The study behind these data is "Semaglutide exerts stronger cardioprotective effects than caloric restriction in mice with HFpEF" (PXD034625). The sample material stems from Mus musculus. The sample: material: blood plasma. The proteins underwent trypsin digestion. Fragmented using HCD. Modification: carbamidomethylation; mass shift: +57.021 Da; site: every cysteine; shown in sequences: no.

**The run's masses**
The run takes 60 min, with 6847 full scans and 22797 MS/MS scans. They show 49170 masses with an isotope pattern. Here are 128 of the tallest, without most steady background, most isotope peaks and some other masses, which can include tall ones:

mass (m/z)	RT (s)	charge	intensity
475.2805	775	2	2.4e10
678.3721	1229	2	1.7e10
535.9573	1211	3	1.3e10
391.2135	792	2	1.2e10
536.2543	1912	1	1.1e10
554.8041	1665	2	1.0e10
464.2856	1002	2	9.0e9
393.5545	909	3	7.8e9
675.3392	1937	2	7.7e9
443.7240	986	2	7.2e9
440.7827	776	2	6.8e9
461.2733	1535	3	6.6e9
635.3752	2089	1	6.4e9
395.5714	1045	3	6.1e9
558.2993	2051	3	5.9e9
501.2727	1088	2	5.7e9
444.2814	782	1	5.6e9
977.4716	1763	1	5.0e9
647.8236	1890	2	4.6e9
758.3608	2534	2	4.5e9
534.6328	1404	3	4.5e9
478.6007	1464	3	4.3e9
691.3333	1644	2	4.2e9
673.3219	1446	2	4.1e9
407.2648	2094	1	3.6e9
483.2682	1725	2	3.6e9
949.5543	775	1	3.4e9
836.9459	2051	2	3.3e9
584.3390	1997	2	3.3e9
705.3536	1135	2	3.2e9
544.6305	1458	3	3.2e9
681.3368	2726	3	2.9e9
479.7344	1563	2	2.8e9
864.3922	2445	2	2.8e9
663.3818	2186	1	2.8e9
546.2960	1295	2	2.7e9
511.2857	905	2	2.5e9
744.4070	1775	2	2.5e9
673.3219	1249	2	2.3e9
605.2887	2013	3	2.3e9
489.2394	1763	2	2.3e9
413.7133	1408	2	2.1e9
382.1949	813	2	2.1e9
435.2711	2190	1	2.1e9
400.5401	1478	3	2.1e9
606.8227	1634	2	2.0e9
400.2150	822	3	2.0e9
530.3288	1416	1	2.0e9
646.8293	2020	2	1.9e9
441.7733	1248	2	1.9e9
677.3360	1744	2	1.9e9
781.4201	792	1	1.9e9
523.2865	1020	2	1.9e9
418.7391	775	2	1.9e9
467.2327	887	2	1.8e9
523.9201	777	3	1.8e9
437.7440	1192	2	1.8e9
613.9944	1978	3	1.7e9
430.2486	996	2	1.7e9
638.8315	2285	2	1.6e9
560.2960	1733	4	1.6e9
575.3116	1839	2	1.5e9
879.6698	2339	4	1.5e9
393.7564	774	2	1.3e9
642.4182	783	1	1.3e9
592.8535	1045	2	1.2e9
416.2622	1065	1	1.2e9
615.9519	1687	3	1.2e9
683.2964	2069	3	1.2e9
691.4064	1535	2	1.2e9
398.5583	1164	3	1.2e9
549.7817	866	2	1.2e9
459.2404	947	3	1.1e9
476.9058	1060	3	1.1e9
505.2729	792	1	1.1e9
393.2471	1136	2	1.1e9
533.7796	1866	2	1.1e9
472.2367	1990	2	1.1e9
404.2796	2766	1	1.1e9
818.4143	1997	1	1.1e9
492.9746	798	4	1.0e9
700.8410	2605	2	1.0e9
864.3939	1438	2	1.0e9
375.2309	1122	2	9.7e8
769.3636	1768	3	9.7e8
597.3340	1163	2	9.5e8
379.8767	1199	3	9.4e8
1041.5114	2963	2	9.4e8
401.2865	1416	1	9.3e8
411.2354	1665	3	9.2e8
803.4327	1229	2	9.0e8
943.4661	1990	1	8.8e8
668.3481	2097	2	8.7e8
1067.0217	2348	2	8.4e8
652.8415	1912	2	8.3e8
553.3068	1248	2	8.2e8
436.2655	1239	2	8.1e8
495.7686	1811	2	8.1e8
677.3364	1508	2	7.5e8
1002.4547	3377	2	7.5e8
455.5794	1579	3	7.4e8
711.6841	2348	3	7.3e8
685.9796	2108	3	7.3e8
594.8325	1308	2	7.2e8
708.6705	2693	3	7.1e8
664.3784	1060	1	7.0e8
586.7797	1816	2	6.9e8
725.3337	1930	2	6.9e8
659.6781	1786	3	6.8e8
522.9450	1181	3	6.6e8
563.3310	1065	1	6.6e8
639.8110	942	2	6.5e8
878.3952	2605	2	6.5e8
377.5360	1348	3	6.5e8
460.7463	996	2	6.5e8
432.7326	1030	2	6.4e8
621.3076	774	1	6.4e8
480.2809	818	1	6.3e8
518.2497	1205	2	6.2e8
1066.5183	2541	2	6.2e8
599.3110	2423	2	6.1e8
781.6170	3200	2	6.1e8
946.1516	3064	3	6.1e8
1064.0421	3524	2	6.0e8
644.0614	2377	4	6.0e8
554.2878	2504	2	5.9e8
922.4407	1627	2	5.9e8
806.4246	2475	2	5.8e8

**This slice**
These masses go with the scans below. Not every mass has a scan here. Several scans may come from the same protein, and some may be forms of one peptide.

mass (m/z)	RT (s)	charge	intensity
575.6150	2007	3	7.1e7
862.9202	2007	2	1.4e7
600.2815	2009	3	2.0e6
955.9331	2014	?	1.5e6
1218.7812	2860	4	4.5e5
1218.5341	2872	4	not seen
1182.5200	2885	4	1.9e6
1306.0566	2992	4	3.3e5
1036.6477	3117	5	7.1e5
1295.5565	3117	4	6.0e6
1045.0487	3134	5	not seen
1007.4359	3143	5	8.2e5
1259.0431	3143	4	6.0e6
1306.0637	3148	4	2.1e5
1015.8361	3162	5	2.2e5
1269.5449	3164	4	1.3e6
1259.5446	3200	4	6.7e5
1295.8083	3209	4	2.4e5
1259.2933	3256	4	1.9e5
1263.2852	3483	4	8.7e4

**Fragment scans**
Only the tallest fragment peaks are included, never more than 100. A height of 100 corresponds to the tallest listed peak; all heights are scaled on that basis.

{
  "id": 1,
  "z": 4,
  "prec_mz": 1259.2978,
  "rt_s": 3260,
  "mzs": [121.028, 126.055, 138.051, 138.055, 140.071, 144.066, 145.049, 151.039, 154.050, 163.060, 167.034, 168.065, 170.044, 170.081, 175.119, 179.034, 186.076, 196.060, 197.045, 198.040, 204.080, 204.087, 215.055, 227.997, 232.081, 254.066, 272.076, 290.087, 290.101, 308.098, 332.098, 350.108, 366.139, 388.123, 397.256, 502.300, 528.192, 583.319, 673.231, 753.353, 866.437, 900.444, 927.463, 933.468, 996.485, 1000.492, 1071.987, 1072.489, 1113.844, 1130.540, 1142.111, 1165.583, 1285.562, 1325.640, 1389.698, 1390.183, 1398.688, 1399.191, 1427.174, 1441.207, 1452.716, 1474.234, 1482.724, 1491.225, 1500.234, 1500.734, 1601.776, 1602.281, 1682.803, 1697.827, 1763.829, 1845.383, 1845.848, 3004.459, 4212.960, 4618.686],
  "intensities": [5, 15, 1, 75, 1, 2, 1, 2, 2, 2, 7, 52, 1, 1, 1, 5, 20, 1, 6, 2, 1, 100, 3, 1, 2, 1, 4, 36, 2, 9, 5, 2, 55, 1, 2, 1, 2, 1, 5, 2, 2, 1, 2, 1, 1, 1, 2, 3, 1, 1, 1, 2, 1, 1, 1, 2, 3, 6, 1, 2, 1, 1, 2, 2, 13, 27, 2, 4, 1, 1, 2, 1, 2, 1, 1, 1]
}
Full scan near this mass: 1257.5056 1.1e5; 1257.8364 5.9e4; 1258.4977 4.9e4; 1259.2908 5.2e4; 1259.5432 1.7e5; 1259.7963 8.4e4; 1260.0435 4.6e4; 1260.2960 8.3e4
Candidate: GDTHTQILEGLQFN(HexNAc4Hex5NeuGc2)LTQTSEADIHK at M+1 [90%]
Source protein: Alpha-1-antitrypsin 1-4 (Serpina1d, Q00897) (or a close relative)
Identified fragments: 138.055 HexNAc fragment | 144.066 HexNAc fragment | 168.065 HexNAc-2H2O | 186.076 HexNAc-H2O | 204.087 HexNAc | 290.087 NeuGc-H2O | 308.098 NeuGc | 366.139 HexHexNAc | 397.256 y3 | 528.192 Hex2HexNAc | 583.319 y5 | 753.353 b7 | 866.437 b8 | 900.444 y8 | 1000.492 Y1+++ | 1165.583 b11 | 1325.640 b24++ | 1398.688 Y0++ | 1399.191 Y0++ isotope | 1500.234 Y1++ | 1500.734 Y1++ isotope | 1601.776 Y2++ | 1602.281 Y2++ isotope | 1682.803 Y3++ | 1763.829 Y4++

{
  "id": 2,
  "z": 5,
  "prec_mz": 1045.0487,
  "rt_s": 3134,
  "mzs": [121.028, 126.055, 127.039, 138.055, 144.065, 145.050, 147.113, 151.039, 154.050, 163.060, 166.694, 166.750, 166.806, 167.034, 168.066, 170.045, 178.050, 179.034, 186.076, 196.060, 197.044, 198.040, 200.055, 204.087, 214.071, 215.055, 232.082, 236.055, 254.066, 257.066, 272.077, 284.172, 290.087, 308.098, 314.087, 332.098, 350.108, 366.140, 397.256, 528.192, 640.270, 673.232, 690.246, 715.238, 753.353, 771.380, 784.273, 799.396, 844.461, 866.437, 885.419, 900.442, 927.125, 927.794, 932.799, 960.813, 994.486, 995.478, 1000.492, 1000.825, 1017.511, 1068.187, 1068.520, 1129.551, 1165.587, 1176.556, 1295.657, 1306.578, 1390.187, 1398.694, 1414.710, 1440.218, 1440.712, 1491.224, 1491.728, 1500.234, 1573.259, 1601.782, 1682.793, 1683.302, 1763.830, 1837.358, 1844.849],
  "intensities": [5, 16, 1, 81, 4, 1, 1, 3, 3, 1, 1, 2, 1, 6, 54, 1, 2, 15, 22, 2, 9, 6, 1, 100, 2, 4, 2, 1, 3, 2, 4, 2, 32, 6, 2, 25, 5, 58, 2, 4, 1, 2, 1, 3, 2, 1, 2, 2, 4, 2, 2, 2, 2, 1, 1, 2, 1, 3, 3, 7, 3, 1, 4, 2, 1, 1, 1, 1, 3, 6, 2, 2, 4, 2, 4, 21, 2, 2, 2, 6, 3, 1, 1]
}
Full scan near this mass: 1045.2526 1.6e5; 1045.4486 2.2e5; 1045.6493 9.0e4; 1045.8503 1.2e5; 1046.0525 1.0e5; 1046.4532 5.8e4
Candidate: GDTHTQILEGLQFN(HexNAc5Hex4Fuc1NeuGc2)LTQTSEADIHK at M+1 [90%]
Source protein: Alpha-1-antitrypsin 1-4 (Serpina1d, Q00897) (or a close relative)
Identified fragments: 138.055 HexNAc fragment | 144.065 HexNAc fragment | 147.113 y1 | 168.066 HexNAc-2H2O | 186.076 HexNAc-H2O | 204.087 HexNAc | 284.172 y2 | 290.087 NeuGc-H2O | 308.098 NeuGc | 366.140 HexHexNAc | 397.256 y3 | 528.192 Hex2HexNAc | 640.270 b6 | 753.353 b7 | 799.396 y7 | 866.437 b8 | 900.442 y8 | 932.799 Y0+++ | 995.478 b9 | 1000.492 Y1+++ | 1000.825 Y1+++ isotope | 1068.187 Y2+++ | 1068.520 Y2+++ isotope | 1129.551 y10 | 1165.587 b11 | 1398.694 Y0++ | 1440.712 b13 | 1500.234 Y1++ | 1573.259 Y1+Fuc++ | 1601.782 Y2++ | 1682.793 Y3++ | 1683.302 Y3++ isotope | 1763.830 Y4++ | 1844.849 Y5++

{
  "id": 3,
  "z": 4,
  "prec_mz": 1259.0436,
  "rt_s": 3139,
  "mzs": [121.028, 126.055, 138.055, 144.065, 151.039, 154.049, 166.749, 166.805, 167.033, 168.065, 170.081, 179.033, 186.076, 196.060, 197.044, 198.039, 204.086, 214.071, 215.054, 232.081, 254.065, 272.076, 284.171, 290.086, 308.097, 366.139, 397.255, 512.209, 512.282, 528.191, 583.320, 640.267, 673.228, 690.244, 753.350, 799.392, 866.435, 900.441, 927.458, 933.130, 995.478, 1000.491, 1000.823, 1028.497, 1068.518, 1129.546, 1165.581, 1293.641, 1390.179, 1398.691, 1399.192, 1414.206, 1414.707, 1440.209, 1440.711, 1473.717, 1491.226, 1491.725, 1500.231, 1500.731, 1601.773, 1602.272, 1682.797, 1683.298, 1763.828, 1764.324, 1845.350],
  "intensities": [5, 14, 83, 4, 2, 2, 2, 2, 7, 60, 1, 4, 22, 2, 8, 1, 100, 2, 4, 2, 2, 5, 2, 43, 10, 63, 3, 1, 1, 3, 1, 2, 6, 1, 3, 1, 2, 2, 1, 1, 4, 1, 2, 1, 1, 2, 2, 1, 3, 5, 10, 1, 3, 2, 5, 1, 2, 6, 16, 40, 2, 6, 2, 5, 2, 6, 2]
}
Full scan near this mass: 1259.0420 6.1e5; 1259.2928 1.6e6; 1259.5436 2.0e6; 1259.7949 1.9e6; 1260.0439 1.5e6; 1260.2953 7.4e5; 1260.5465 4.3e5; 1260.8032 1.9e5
Candidate: GDTHTQILEGLQFN(HexNAc4Hex5NeuGc2)LTQTSEADIHK [90%]
Source protein: Alpha-1-antitrypsin 1-4 (Serpina1d, Q00897) (or a close relative)
Identified fragments: 138.055 HexNAc fragment | 144.065 HexNAc fragment | 168.065 HexNAc-2H2O | 186.076 HexNAc-H2O | 204.086 HexNAc | 284.171 y2 | 290.086 NeuGc-H2O | 308.097 NeuGc | 366.139 HexHexNAc | 397.255 y3 | 512.209 b5 | 512.282 y4 | 528.191 Hex2HexNAc | 583.320 y5 | 640.267 b6 | 753.350 b7 | 799.392 y7 | 866.435 b8 | 900.441 y8 | 995.478 b9 | 1000.491 Y1+++ | 1000.823 Y1+++ isotope | 1028.497 y9 | 1129.546 y10 | 1165.581 b11 | 1293.641 b12 | 1398.691 Y0++ | 1399.192 Y0++ isotope | 1440.711 b13 | 1500.231 Y1++ | 1500.731 Y1++ isotope | 1601.773 Y2++ | 1602.272 Y2++ isotope | 1682.797 Y3++ | 1683.298 Y3++ isotope | 1763.828 Y4++ | 1764.324 Y4++ isotope

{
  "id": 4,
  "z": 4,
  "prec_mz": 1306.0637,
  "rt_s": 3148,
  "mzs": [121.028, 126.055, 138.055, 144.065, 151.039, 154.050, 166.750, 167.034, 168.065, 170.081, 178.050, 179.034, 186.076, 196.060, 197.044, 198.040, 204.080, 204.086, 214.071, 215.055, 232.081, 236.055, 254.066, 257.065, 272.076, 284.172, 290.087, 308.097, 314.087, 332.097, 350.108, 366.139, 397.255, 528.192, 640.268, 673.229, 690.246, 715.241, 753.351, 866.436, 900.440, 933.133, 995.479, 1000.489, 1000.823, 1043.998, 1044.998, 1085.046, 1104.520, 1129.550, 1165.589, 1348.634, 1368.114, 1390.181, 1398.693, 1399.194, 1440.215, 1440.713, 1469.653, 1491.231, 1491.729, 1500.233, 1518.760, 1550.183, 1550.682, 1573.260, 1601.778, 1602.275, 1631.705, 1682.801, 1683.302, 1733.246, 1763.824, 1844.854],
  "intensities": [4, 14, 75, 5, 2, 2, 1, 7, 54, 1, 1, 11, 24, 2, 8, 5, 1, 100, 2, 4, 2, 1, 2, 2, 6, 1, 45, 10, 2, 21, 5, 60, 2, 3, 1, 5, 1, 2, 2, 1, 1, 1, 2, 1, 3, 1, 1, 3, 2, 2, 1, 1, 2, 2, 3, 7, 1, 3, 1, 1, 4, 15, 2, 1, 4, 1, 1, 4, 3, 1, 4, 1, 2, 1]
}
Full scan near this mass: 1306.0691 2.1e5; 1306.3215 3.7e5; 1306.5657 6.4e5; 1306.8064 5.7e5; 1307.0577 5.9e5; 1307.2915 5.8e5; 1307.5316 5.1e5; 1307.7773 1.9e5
Candidate: GDTHTQILEGLQFN(HexNAc5Hex4Fuc1NeuGc2)LTQTSEADIHK at M+1 [90%]
Source protein: Alpha-1-antitrypsin 1-4 (Serpina1d, Q00897) (or a close relative)
Identified fragments: 138.055 HexNAc fragment | 144.065 HexNAc fragment | 168.065 HexNAc-2H2O | 186.076 HexNAc-H2O | 204.086 HexNAc | 284.172 y2 | 290.087 NeuGc-H2O | 308.097 NeuGc | 366.139 HexHexNAc | 397.255 y3 | 528.192 Hex2HexNAc | 640.268 b6 | 753.351 b7 | 866.436 b8 | 900.440 y8 | 995.479 b9 | 1000.489 Y1+++ | 1000.823 Y1+++ isotope | 1129.550 y10 | 1165.589 b11 | 1398.693 Y0++ | 1399.194 Y0++ isotope | 1440.713 b13 | 1500.233 Y1++ | 1573.260 Y1+Fuc++ | 1601.778 Y2++ | 1602.275 Y2++ isotope | 1682.801 Y3++ | 1683.302 Y3++ isotope | 1763.824 Y4++ | 1844.854 Y5++

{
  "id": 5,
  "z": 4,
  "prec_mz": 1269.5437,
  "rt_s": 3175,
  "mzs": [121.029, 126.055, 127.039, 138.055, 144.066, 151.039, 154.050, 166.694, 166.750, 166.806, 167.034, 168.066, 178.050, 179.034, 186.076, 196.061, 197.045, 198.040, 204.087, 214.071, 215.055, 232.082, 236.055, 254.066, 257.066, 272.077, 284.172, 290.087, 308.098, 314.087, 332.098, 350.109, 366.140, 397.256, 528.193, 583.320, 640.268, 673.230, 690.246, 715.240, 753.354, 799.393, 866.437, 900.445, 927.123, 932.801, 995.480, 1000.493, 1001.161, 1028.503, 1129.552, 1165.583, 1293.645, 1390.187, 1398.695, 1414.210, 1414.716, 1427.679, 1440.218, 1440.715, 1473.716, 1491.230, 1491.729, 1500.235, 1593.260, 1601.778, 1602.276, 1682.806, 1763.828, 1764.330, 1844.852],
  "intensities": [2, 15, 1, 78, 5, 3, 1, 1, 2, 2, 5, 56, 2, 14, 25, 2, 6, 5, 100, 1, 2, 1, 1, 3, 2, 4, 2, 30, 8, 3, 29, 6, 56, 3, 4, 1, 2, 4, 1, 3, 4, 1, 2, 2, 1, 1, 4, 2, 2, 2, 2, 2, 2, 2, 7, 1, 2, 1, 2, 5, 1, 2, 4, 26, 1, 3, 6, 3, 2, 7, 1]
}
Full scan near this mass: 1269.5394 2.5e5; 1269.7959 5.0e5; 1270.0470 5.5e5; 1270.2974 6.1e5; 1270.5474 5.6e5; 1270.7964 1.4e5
Candidate: GDTHTQILEGLQFN(HexNAc5Hex4NeuGc2)LTQTSEADIHK at M+1 [90%]
Source protein: Alpha-1-antitrypsin 1-4 (Serpina1d, Q00897) (or a close relative)
Identified fragments: 138.055 HexNAc fragment | 144.066 HexNAc fragment | 168.066 HexNAc-2H2O | 186.076 HexNAc-H2O | 204.087 HexNAc | 284.172 y2 | 290.087 NeuGc-H2O | 308.098 NeuGc | 366.140 HexHexNAc | 397.256 y3 | 528.193 Hex2HexNAc | 583.320 y5 | 640.268 b6 | 753.354 b7 | 799.393 y7 | 866.437 b8 | 900.445 y8 | 932.801 Y0+++ | 995.480 b9 | 1000.493 Y1+++ | 1028.503 y9 | 1129.552 y10 | 1165.583 b11 | 1293.645 b12 | 1398.695 Y0++ | 1440.715 b13 | 1500.235 Y1++ | 1601.778 Y2++ | 1602.276 Y2++ isotope | 1682.806 Y3++ | 1763.828 Y4++ | 1764.330 Y4++ isotope | 1844.852 Y5++

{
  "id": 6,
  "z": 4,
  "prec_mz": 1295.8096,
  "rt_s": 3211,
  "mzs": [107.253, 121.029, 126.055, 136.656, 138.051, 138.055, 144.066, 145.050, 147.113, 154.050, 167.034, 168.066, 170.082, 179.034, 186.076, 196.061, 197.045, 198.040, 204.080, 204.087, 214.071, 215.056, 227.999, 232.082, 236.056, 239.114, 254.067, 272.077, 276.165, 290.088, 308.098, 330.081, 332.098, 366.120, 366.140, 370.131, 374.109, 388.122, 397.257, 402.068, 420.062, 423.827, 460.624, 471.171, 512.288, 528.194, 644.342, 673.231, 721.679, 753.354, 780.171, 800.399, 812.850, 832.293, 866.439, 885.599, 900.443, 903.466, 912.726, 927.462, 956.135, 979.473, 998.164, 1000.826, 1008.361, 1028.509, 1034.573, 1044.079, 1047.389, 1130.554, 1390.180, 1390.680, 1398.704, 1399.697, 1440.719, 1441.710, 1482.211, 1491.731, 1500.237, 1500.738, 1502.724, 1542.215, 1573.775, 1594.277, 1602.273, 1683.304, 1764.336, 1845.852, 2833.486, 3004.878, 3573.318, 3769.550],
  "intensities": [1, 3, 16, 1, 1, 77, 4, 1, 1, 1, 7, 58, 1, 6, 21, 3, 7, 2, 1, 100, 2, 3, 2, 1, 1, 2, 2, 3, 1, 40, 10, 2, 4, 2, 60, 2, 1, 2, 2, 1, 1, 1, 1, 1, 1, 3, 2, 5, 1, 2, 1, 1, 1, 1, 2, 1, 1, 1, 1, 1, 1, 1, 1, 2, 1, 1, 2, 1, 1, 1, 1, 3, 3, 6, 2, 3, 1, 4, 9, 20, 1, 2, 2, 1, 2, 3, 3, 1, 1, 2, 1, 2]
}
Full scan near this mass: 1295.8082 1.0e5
Candidate: GDTHTQILEGLQFNLTQTSEADIHK, glycosylated (about 2384 Da of glycan, composition uncertain) [90%]
Source protein: Alpha-1-antitrypsin 1-4 (Serpina1d, Q00897) (or a close relative)
Identified fragments: 138.055 HexNAc fragment | 144.066 HexNAc fragment | 147.113 y1 | 168.066 HexNAc-2H2O | 186.076 HexNAc-H2O | 204.087 HexNAc | 239.114 int(TH) | 366.140 HexHexNAc | 397.257 y3 | 512.288 y4 | 528.194 Hex2HexNAc | 753.354 b7 | 866.439 b8 | 900.443 y8 | 1028.509 y9 | 1398.704 Y0++ | 1440.719 b13 | 1500.237 Y1++ | 1500.738 Y1++ isotope

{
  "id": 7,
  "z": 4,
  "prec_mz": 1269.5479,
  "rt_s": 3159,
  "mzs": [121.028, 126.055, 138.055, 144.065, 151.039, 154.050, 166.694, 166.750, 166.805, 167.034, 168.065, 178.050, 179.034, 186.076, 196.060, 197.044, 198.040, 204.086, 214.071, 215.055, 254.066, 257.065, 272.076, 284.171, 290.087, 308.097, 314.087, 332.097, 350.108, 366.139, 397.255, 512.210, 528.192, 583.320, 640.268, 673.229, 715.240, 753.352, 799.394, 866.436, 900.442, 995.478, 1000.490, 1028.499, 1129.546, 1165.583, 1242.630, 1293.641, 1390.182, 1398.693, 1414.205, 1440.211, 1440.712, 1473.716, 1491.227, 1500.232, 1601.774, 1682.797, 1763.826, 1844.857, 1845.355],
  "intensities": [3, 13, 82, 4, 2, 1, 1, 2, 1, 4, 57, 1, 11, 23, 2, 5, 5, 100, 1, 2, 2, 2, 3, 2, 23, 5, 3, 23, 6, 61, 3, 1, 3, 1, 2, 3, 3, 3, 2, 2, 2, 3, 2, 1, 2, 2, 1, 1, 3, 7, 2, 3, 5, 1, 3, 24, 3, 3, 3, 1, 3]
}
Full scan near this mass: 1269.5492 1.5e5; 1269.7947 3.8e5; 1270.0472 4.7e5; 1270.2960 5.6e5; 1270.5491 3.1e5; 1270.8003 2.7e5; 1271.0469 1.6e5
Candidate: GDTHTQILEGLQFN(HexNAc5Hex4NeuGc2)LTQTSEADIHK at M+1 [90%]
Source protein: Alpha-1-antitrypsin 1-4 (Serpina1d, Q00897) (or a close relative)
Identified fragments: 138.055 HexNAc fragment | 144.065 HexNAc fragment | 168.065 HexNAc-2H2O | 186.076 HexNAc-H2O | 204.086 HexNAc | 284.171 y2 | 290.087 NeuGc-H2O | 308.097 NeuGc | 366.139 HexHexNAc | 397.255 y3 | 512.210 b5 | 528.192 Hex2HexNAc | 583.320 y5 | 640.268 b6 | 753.352 b7 | 799.394 y7 | 866.436 b8 | 900.442 y8 | 995.478 b9 | 1000.490 Y1+++ | 1028.499 y9 | 1129.546 y10 | 1165.583 b11 | 1242.630 y11 | 1293.641 b12 | 1398.693 Y0++ | 1440.712 b13 | 1500.232 Y1++ | 1601.774 Y2++ | 1682.797 Y3++ | 1763.826 Y4++ | 1844.857 Y5++ | 1845.355 Y5++ isotope

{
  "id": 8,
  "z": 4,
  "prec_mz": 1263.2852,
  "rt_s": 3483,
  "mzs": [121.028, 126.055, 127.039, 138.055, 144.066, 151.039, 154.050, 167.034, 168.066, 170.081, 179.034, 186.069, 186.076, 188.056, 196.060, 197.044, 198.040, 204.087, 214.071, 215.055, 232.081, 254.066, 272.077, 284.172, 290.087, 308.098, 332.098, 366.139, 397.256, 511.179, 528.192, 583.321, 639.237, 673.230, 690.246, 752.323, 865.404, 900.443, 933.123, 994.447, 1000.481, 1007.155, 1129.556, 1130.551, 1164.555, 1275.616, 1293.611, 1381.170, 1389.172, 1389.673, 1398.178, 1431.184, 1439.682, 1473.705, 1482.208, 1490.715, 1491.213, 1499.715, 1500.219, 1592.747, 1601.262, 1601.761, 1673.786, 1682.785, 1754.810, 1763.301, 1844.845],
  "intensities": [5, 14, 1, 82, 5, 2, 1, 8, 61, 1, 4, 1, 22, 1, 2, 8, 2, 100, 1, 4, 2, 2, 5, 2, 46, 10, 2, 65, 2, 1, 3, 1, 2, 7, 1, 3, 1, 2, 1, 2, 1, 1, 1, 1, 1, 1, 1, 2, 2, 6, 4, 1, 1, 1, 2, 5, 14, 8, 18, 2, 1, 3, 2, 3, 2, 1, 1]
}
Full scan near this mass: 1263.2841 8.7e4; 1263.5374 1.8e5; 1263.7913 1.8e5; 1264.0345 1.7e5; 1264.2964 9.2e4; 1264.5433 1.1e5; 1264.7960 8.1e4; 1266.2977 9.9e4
Candidate: GDTHTQILEGLQFNLTQTSEADIHK carrying about 2254 Da of N-glycan of unsettled composition [90%]
Source protein: Alpha-1-antitrypsin 1-4 (Serpina1d, Q00897) (or a close relative)
Identified fragments: 138.055 HexNAc fragment | 144.066 HexNAc fragment | 168.066 HexNAc-2H2O | 186.076 HexNAc-H2O | 204.087 HexNAc | 284.172 y2 | 290.087 NeuGc-H2O | 308.098 NeuGc | 366.139 HexHexNAc | 397.256 y3 | 528.192 Hex2HexNAc | 583.321 y5 | 900.443 y8 | 1129.556 y10 | 1130.551 y10 isotope | 1601.761 Y2++ | 1844.845 Y5++

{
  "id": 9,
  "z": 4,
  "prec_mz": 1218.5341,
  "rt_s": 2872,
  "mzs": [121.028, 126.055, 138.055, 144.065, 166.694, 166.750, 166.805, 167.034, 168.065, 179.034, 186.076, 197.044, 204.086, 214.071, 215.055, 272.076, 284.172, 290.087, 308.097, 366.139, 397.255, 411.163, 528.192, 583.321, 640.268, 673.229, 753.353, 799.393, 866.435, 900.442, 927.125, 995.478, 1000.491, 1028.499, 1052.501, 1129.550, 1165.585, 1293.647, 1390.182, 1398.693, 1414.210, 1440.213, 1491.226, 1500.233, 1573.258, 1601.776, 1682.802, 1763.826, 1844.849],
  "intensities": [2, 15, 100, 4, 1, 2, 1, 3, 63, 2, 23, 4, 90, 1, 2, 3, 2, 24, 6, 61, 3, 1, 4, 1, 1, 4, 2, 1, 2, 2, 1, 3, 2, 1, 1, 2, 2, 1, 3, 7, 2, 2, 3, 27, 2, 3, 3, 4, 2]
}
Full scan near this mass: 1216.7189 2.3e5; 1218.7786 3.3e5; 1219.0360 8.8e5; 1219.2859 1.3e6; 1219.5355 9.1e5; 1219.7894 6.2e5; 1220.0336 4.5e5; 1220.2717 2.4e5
Candidate: GDTHTQILEGLQFNLTQTSEADIHK plus an N-glycan near 2075 Da; its composition is open [90%]
Source protein: Alpha-1-antitrypsin 1-4 (Serpina1d, Q00897) (or a close relative)
Identified fragments: 138.055 HexNAc fragment | 144.065 HexNAc fragment | 168.065 HexNAc-2H2O | 186.076 HexNAc-H2O | 204.086 HexNAc | 284.172 y2 | 290.087 NeuGc-H2O | 308.097 NeuGc | 366.139 HexHexNAc | 397.255 y3 | 411.163 b4 | 528.192 Hex2HexNAc | 583.321 y5 | 640.268 b6 | 753.353 b7 | 799.393 y7 | 866.435 b8 | 900.442 y8 | 995.478 b9 | 1000.491 Y1+++ | 1028.499 y9 | 1052.501 b10 | 1129.550 y10 | 1165.585 b11 | 1293.647 b12 | 1398.693 Y0++ | 1500.233 Y1++ | 1601.776 Y2++ | 1682.802 Y3++ | 1763.826 Y4++ | 1844.849 Y5++

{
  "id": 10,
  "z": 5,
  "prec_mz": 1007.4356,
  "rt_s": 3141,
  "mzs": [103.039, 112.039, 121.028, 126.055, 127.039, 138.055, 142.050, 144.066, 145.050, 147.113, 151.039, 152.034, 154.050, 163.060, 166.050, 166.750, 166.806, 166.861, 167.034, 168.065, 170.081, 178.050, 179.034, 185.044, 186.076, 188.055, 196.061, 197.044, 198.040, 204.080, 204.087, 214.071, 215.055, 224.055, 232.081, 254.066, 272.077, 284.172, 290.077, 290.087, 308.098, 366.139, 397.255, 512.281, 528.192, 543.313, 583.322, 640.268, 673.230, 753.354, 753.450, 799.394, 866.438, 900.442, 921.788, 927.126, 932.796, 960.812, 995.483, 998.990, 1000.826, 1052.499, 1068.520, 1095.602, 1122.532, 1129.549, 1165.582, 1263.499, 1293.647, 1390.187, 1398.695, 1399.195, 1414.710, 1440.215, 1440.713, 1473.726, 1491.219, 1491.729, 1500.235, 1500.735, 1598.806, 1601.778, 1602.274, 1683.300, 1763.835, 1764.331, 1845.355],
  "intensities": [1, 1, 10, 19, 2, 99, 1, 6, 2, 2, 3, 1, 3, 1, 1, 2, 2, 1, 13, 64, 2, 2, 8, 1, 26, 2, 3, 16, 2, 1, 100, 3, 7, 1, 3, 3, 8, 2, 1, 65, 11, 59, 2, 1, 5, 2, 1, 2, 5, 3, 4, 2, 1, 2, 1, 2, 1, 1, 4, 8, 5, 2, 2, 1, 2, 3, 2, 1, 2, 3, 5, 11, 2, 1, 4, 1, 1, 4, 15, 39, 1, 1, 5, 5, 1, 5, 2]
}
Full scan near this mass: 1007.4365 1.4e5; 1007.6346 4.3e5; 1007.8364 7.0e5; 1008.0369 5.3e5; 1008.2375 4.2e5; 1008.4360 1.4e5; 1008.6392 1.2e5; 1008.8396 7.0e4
Candidate: GDTHTQILEGLQFN(HexNAc4Hex5NeuGc2)LTQTSEADIHK [90%]
Source protein: Alpha-1-antitrypsin 1-4 (Serpina1d, Q00897) (or a close relative)
Identified fragments: 138.055 HexNAc fragment | 144.066 HexNAc fragment | 147.113 y1 | 168.065 HexNAc-2H2O | 186.076 HexNAc-H2O | 204.087 HexNAc | 284.172 y2 | 290.087 NeuGc-H2O | 308.098 NeuGc | 366.139 HexHexNAc | 397.255 y3 | 512.281 y4 | 528.192 Hex2HexNAc | 583.322 y5 | 640.268 b6 | 753.354 b7 | 799.394 y7 | 866.438 b8 | 900.442 y8 | 932.796 Y0+++ | 995.483 b9 | 1052.499 b10 | 1129.549 y10 | 1165.582 b11 | 1293.647 b12 | 1398.695 Y0++ | 1399.195 Y0++ isotope | 1440.713 b13 | 1500.235 Y1++ | 1500.735 Y1++ isotope | 1601.778 Y2++ | 1763.835 Y4++ | 1764.331 Y4++ isotope

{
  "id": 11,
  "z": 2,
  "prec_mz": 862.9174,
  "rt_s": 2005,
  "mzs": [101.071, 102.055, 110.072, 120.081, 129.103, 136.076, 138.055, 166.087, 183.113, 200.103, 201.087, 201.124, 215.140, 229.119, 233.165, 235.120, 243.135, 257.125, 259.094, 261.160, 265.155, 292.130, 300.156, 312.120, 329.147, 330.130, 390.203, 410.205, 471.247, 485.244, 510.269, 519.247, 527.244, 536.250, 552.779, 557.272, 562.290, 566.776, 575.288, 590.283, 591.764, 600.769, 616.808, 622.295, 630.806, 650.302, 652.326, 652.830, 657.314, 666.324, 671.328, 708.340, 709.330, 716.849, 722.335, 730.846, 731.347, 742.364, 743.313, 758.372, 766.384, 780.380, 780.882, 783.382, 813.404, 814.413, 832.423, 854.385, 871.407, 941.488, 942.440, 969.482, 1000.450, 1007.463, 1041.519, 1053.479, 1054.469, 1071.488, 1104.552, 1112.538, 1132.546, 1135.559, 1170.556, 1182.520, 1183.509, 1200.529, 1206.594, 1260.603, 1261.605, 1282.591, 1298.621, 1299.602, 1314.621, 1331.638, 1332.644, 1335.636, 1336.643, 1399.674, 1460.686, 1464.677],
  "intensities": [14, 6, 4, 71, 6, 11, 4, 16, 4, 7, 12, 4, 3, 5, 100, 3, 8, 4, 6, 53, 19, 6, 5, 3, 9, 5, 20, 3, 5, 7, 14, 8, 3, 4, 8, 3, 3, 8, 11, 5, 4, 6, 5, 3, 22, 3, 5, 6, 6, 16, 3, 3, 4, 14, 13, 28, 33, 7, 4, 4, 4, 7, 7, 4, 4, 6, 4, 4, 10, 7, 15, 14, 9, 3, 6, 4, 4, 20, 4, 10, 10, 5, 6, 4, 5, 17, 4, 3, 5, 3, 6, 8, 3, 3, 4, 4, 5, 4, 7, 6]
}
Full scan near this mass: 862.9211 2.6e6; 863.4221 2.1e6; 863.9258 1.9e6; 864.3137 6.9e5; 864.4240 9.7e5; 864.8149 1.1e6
Candidate: FLEEAKNHYQAEVF [99%]
Source protein: Alpha-1-antitrypsin 1-4 (Serpina1d, Q00897) (or a close relative)
Identified fragments: 101.071 immonium Q | 102.055 immonium E | 110.072 immonium H | 120.081 immonium F | 136.076 immonium Y | 166.087 y1 | 200.103 int(QA) | 201.087 int(EA) | 201.124 int(EV-CO) | 215.140 int(LE-CO) | 229.119 int(EV) | 233.165 a2 | 243.135 int(LE) | 259.094 int(EE) | 261.160 b2 | 265.155 y2 | 292.130 int(YQ) | 300.156 int(AEV) | 312.120 int(EEA-H2O) | 329.147 int(QAE) | 330.130 int(EEA) | 390.203 b3 | 485.244 b8++ | 519.247 b4 | 562.290 a5 | 566.776 b9++ | 575.288 y5-H2O | 590.283 b5 | 622.295 b10-NH3++ | 630.806 b10++ | 657.314 b11-H2O++ | 666.324 b11++ | 722.335 b12-NH3++ | 730.846 b12++ | 731.347 b12++ isotope | 780.380 b13++ | 780.882 b13++ isotope | 814.413 b7-H2O | 832.423 b7 | 941.488 a8 | 969.482 b8 | 1007.463 y8 | 1104.552 a9 | 1132.546 b9 | 1135.559 y9 | 1206.594 y10 | 1260.603 b10 | 1314.621 b11-NH3 | 1331.638 b11 | 1332.644 b11 isotope | 1335.636 y11 | 1336.643 y11 isotope | 1460.686 b12 | 1464.677 y12

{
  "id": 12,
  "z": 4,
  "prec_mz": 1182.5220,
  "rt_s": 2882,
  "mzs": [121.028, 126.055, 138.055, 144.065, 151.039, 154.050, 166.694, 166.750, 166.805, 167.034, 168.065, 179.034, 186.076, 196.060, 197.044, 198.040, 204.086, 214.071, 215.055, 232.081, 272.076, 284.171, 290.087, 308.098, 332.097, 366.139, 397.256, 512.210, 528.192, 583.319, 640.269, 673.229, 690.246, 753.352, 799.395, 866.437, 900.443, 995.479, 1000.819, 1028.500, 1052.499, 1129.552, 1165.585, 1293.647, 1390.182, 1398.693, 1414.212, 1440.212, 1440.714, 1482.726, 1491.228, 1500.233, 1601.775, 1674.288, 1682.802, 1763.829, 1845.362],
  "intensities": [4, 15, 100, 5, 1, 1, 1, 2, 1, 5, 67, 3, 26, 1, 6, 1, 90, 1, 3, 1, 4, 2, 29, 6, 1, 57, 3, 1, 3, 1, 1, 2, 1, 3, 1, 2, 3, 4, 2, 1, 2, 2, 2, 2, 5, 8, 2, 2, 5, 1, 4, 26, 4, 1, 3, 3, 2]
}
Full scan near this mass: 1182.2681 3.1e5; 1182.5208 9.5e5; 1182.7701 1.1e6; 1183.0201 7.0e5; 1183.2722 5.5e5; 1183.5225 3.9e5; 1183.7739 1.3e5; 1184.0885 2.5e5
Candidate: GDTHTQILEGLQFN(HexNAc4Hex5NeuGc1)LTQTSEADIHK at M+1 [90%]
Source protein: Alpha-1-antitrypsin 1-4 (Serpina1d, Q00897) (or a close relative)
Identified fragments: 138.055 HexNAc fragment | 144.065 HexNAc fragment | 168.065 HexNAc-2H2O | 186.076 HexNAc-H2O | 204.086 HexNAc | 284.171 y2 | 290.087 NeuGc-H2O | 308.098 NeuGc | 366.139 HexHexNAc | 397.256 y3 | 512.210 b5 | 528.192 Hex2HexNAc | 583.319 y5 | 640.269 b6 | 753.352 b7 | 799.395 y7 | 866.437 b8 | 900.443 y8 | 995.479 b9 | 1028.500 y9 | 1052.499 b10 | 1129.552 y10 | 1165.585 b11 | 1293.647 b12 | 1398.693 Y0++ | 1440.714 b13 | 1500.233 Y1++ | 1601.775 Y2++ | 1682.802 Y3++ | 1763.829 Y4++

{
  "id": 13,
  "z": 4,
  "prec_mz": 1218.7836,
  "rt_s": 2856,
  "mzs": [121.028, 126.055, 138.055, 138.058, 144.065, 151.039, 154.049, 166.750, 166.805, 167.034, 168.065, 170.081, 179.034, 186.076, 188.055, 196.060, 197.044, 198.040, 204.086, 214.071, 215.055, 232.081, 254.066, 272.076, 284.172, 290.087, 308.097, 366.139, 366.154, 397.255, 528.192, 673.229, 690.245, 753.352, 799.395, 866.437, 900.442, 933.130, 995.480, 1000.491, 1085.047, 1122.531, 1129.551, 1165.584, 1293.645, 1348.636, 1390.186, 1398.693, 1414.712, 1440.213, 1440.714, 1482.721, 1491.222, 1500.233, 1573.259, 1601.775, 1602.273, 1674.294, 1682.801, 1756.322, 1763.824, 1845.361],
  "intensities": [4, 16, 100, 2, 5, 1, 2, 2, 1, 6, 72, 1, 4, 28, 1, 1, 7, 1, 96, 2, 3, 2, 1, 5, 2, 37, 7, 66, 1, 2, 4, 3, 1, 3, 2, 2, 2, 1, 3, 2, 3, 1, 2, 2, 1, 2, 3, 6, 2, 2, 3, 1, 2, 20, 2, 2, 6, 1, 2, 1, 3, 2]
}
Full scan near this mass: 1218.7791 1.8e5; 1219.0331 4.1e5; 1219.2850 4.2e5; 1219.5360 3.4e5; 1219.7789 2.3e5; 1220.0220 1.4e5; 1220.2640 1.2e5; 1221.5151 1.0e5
Candidate: GDTHTQILEGLQFN(HexNAc4Hex5Fuc1NeuGc1)LTQTSEADIHK [90%]
Source protein: Alpha-1-antitrypsin 1-4 (Serpina1d, Q00897) (or a close relative)
Identified fragments: 138.055 HexNAc fragment | 144.065 HexNAc fragment | 168.065 HexNAc-2H2O | 186.076 HexNAc-H2O | 204.086 HexNAc | 284.172 y2 | 290.087 NeuGc-H2O | 308.097 NeuGc | 366.139 HexHexNAc | 397.255 y3 | 528.192 Hex2HexNAc | 753.352 b7 | 799.395 y7 | 866.437 b8 | 900.442 y8 | 995.480 b9 | 1000.491 Y1+++ | 1129.551 y10 | 1165.584 b11 | 1293.645 b12 | 1398.693 Y0++ | 1440.714 b13 | 1500.233 Y1++ | 1573.259 Y1+Fuc++ | 1601.775 Y2++ | 1602.273 Y2++ isotope | 1682.801 Y3++ | 1763.824 Y4++

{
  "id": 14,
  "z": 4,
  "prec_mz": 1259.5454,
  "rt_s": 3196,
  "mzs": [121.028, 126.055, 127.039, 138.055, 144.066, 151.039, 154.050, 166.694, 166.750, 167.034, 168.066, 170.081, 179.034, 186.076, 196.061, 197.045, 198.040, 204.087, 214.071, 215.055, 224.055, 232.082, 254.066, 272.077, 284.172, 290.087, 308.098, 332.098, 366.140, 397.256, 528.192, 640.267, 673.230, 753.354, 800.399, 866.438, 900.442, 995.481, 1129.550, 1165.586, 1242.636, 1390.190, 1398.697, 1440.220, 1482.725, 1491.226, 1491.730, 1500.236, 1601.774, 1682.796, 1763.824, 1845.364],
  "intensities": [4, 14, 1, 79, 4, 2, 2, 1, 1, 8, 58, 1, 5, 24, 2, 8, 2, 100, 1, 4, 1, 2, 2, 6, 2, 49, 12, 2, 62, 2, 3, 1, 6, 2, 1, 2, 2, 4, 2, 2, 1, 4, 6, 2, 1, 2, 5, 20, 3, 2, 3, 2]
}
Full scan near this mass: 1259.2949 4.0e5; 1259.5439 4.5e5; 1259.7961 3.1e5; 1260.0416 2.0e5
Candidate: GDTHTQILEGLQFN(HexNAc4Hex5NeuGc2)LTQTSEADIHK at M+2 [90%]
Source protein: Alpha-1-antitrypsin 1-4 (Serpina1d, Q00897) (or a close relative)
Identified fragments: 138.055 HexNAc fragment | 144.066 HexNAc fragment | 168.066 HexNAc-2H2O | 186.076 HexNAc-H2O | 204.087 HexNAc | 284.172 y2 | 290.087 NeuGc-H2O | 308.098 NeuGc | 366.140 HexHexNAc | 397.256 y3 | 528.192 Hex2HexNAc | 640.267 b6 | 753.354 b7 | 866.438 b8 | 900.442 y8 | 995.481 b9 | 1129.550 y10 | 1165.586 b11 | 1242.636 y11 | 1398.697 Y0++ | 1500.236 Y1++ | 1601.774 Y2++ | 1682.796 Y3++ | 1763.824 Y4++

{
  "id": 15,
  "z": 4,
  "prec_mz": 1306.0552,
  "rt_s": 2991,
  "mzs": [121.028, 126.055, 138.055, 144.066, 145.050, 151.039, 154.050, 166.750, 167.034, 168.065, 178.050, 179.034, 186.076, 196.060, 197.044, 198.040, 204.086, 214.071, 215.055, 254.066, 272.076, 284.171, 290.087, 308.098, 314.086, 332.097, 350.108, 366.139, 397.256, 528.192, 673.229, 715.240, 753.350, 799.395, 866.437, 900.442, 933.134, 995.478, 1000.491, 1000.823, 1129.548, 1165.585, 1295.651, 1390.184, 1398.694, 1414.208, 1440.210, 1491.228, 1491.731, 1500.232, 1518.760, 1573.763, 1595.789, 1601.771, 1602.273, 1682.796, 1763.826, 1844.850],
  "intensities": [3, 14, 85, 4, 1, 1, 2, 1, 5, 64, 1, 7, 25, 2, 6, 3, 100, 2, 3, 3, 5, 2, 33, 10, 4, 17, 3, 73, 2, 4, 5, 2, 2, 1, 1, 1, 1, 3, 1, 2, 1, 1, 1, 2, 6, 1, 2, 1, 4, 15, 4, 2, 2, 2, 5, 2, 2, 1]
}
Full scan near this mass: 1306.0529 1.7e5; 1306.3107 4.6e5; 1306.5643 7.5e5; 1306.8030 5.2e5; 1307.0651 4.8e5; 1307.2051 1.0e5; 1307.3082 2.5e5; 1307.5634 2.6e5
Candidate: GDTHTQILEGLQFNLTQTSEADIHK with an N-glycan of about 2425 Da, composition not settled [90%]
Source protein: Alpha-1-antitrypsin 1-4 (Serpina1d, Q00897) (or a close relative)
Identified fragments: 138.055 HexNAc fragment | 144.066 HexNAc fragment | 168.065 HexNAc-2H2O | 186.076 HexNAc-H2O | 204.086 HexNAc | 284.171 y2 | 366.139 HexHexNAc | 397.256 y3 | 528.192 Hex2HexNAc | 753.350 b7 | 799.395 y7 | 866.437 b8 | 900.442 y8 | 995.478 b9 | 1000.491 Y1+++ | 1000.823 Y1+++ isotope | 1129.548 y10 | 1165.585 b11 | 1398.694 Y0++ | 1500.232 Y1++ | 1601.771 Y2++ | 1602.273 Y2++ isotope | 1682.796 Y3++ | 1763.826 Y4++ | 1844.850 Y5++

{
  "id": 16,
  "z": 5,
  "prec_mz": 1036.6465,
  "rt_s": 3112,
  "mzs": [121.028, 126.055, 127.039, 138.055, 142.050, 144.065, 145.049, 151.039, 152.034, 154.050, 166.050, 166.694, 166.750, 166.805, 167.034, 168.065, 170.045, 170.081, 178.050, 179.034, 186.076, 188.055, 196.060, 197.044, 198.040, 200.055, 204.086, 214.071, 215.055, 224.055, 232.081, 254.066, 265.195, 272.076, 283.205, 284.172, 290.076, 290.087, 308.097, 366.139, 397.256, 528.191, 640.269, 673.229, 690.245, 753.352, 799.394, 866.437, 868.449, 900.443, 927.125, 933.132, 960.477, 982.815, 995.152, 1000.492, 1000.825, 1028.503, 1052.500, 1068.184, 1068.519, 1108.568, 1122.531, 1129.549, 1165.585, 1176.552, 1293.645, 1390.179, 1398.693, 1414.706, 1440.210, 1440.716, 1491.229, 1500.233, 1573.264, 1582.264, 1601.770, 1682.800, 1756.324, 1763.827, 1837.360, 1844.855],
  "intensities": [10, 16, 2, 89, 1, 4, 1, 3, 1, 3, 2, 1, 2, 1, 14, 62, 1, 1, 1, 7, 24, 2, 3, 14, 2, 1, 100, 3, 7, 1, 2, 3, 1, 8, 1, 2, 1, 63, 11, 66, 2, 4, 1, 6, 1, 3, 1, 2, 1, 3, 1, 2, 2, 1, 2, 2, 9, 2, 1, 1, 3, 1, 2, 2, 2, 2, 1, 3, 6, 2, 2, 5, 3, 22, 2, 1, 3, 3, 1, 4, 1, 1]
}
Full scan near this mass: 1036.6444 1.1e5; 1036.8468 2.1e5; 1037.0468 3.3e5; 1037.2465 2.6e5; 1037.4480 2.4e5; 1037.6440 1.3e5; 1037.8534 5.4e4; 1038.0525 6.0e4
Candidate: GDTHTQILEGLQFN(HexNAc4Hex5Fuc1NeuGc2)LTQTSEADIHK [90%]
Source protein: Alpha-1-antitrypsin 1-4 (Serpina1d, Q00897) (or a close relative)
Identified fragments: 138.055 HexNAc fragment | 144.065 HexNAc fragment | 168.065 HexNAc-2H2O | 186.076 HexNAc-H2O | 204.086 HexNAc | 284.172 y2 | 290.087 NeuGc-H2O | 308.097 NeuGc | 366.139 HexHexNAc | 397.256 y3 | 528.191 Hex2HexNAc | 640.269 b6 | 753.352 b7 | 799.394 y7 | 866.437 b8 | 900.443 y8 | 1000.492 Y1+++ | 1028.503 y9 | 1052.500 b10 | 1068.184 Y2+++ | 1068.519 Y2+++ isotope | 1129.549 y10 | 1165.585 b11 | 1293.645 b12 | 1398.693 Y0++ | 1440.716 b13 | 1500.233 Y1++ | 1573.264 Y1+Fuc++ | 1601.770 Y2++ | 1682.800 Y3++ | 1763.827 Y4++ | 1844.855 Y5++

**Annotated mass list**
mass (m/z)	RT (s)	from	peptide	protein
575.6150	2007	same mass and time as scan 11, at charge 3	FLEEAKNHYQAEVF	Serpina1d (or a close relative)
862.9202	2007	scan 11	FLEEAKNHYQAEVF	Serpina1d (or a close relative)
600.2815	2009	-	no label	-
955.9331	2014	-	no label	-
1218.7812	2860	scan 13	GDTHTQILEGLQFN(HexNAc4Hex5Fuc1NeuGc1)LTQTSEADIHK	Serpina1d (or a close relative)
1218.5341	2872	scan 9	GDTHTQILEGLQFNLTQTSEADIHK carrying about 2075 Da of N-glycan of unsettled composition	Serpina1d (or a close relative)
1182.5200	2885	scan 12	GDTHTQILEGLQFN(HexNAc4Hex5NeuGc1)LTQTSEADIHK at M+1	Serpina1d (or a close relative)
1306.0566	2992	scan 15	GDTHTQILEGLQFNLTQTSEADIHK, glycosylated (about 2425 Da of glycan, composition uncertain)	Serpina1d (or a close relative)
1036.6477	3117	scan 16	GDTHTQILEGLQFN(HexNAc4Hex5Fuc1NeuGc2)LTQTSEADIHK	Serpina1d (or a close relative)
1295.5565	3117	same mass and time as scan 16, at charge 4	GDTHTQILEGLQFN(HexNAc4Hex5Fuc1NeuGc2)LTQTSEADIHK	Serpina1d (or a close relative)
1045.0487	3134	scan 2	GDTHTQILEGLQFN(HexNAc5Hex4Fuc1NeuGc2)LTQTSEADIHK at M+1	Serpina1d (or a close relative)
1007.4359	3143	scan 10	GDTHTQILEGLQFN(HexNAc4Hex5NeuGc2)LTQTSEADIHK	Serpina1d (or a close relative)
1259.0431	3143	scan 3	GDTHTQILEGLQFN(HexNAc4Hex5NeuGc2)LTQTSEADIHK	Serpina1d (or a close relative)
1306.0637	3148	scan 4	GDTHTQILEGLQFN(HexNAc5Hex4Fuc1NeuGc2)LTQTSEADIHK at M+1	Serpina1d (or a close relative)
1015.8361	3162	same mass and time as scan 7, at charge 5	GDTHTQILEGLQFN(HexNAc5Hex4NeuGc2)LTQTSEADIHK at M+1	Serpina1d (or a close relative)
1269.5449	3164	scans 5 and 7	GDTHTQILEGLQFN(HexNAc5Hex4NeuGc2)LTQTSEADIHK at M+1	Serpina1d (or a close relative)
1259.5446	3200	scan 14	GDTHTQILEGLQFN(HexNAc4Hex5NeuGc2)LTQTSEADIHK at M+2	Serpina1d (or a close relative)
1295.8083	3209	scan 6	GDTHTQILEGLQFNLTQTSEADIHK carrying about 2384 Da of N-glycan of unsettled composition	Serpina1d (or a close relative)
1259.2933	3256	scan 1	GDTHTQILEGLQFN(HexNAc4Hex5NeuGc2)LTQTSEADIHK at M+1	Serpina1d (or a close relative)
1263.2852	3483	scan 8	GDTHTQILEGLQFNLTQTSEADIHK plus an N-glycan near 2254 Da; its composition is open	Serpina1d (or a close relative)

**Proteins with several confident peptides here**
- Scans 1, 2, 3, 4, 5, 6, 7, 8, 9, 10, 11, 12, 13, 14, 15 and 16: 2 peptides of Alpha-1-antitrypsin 1-4 (Serpina1d, Q00897). These scans cover residues 88-112 and 148-161 of its 413 residues. Each could also come from a close relative.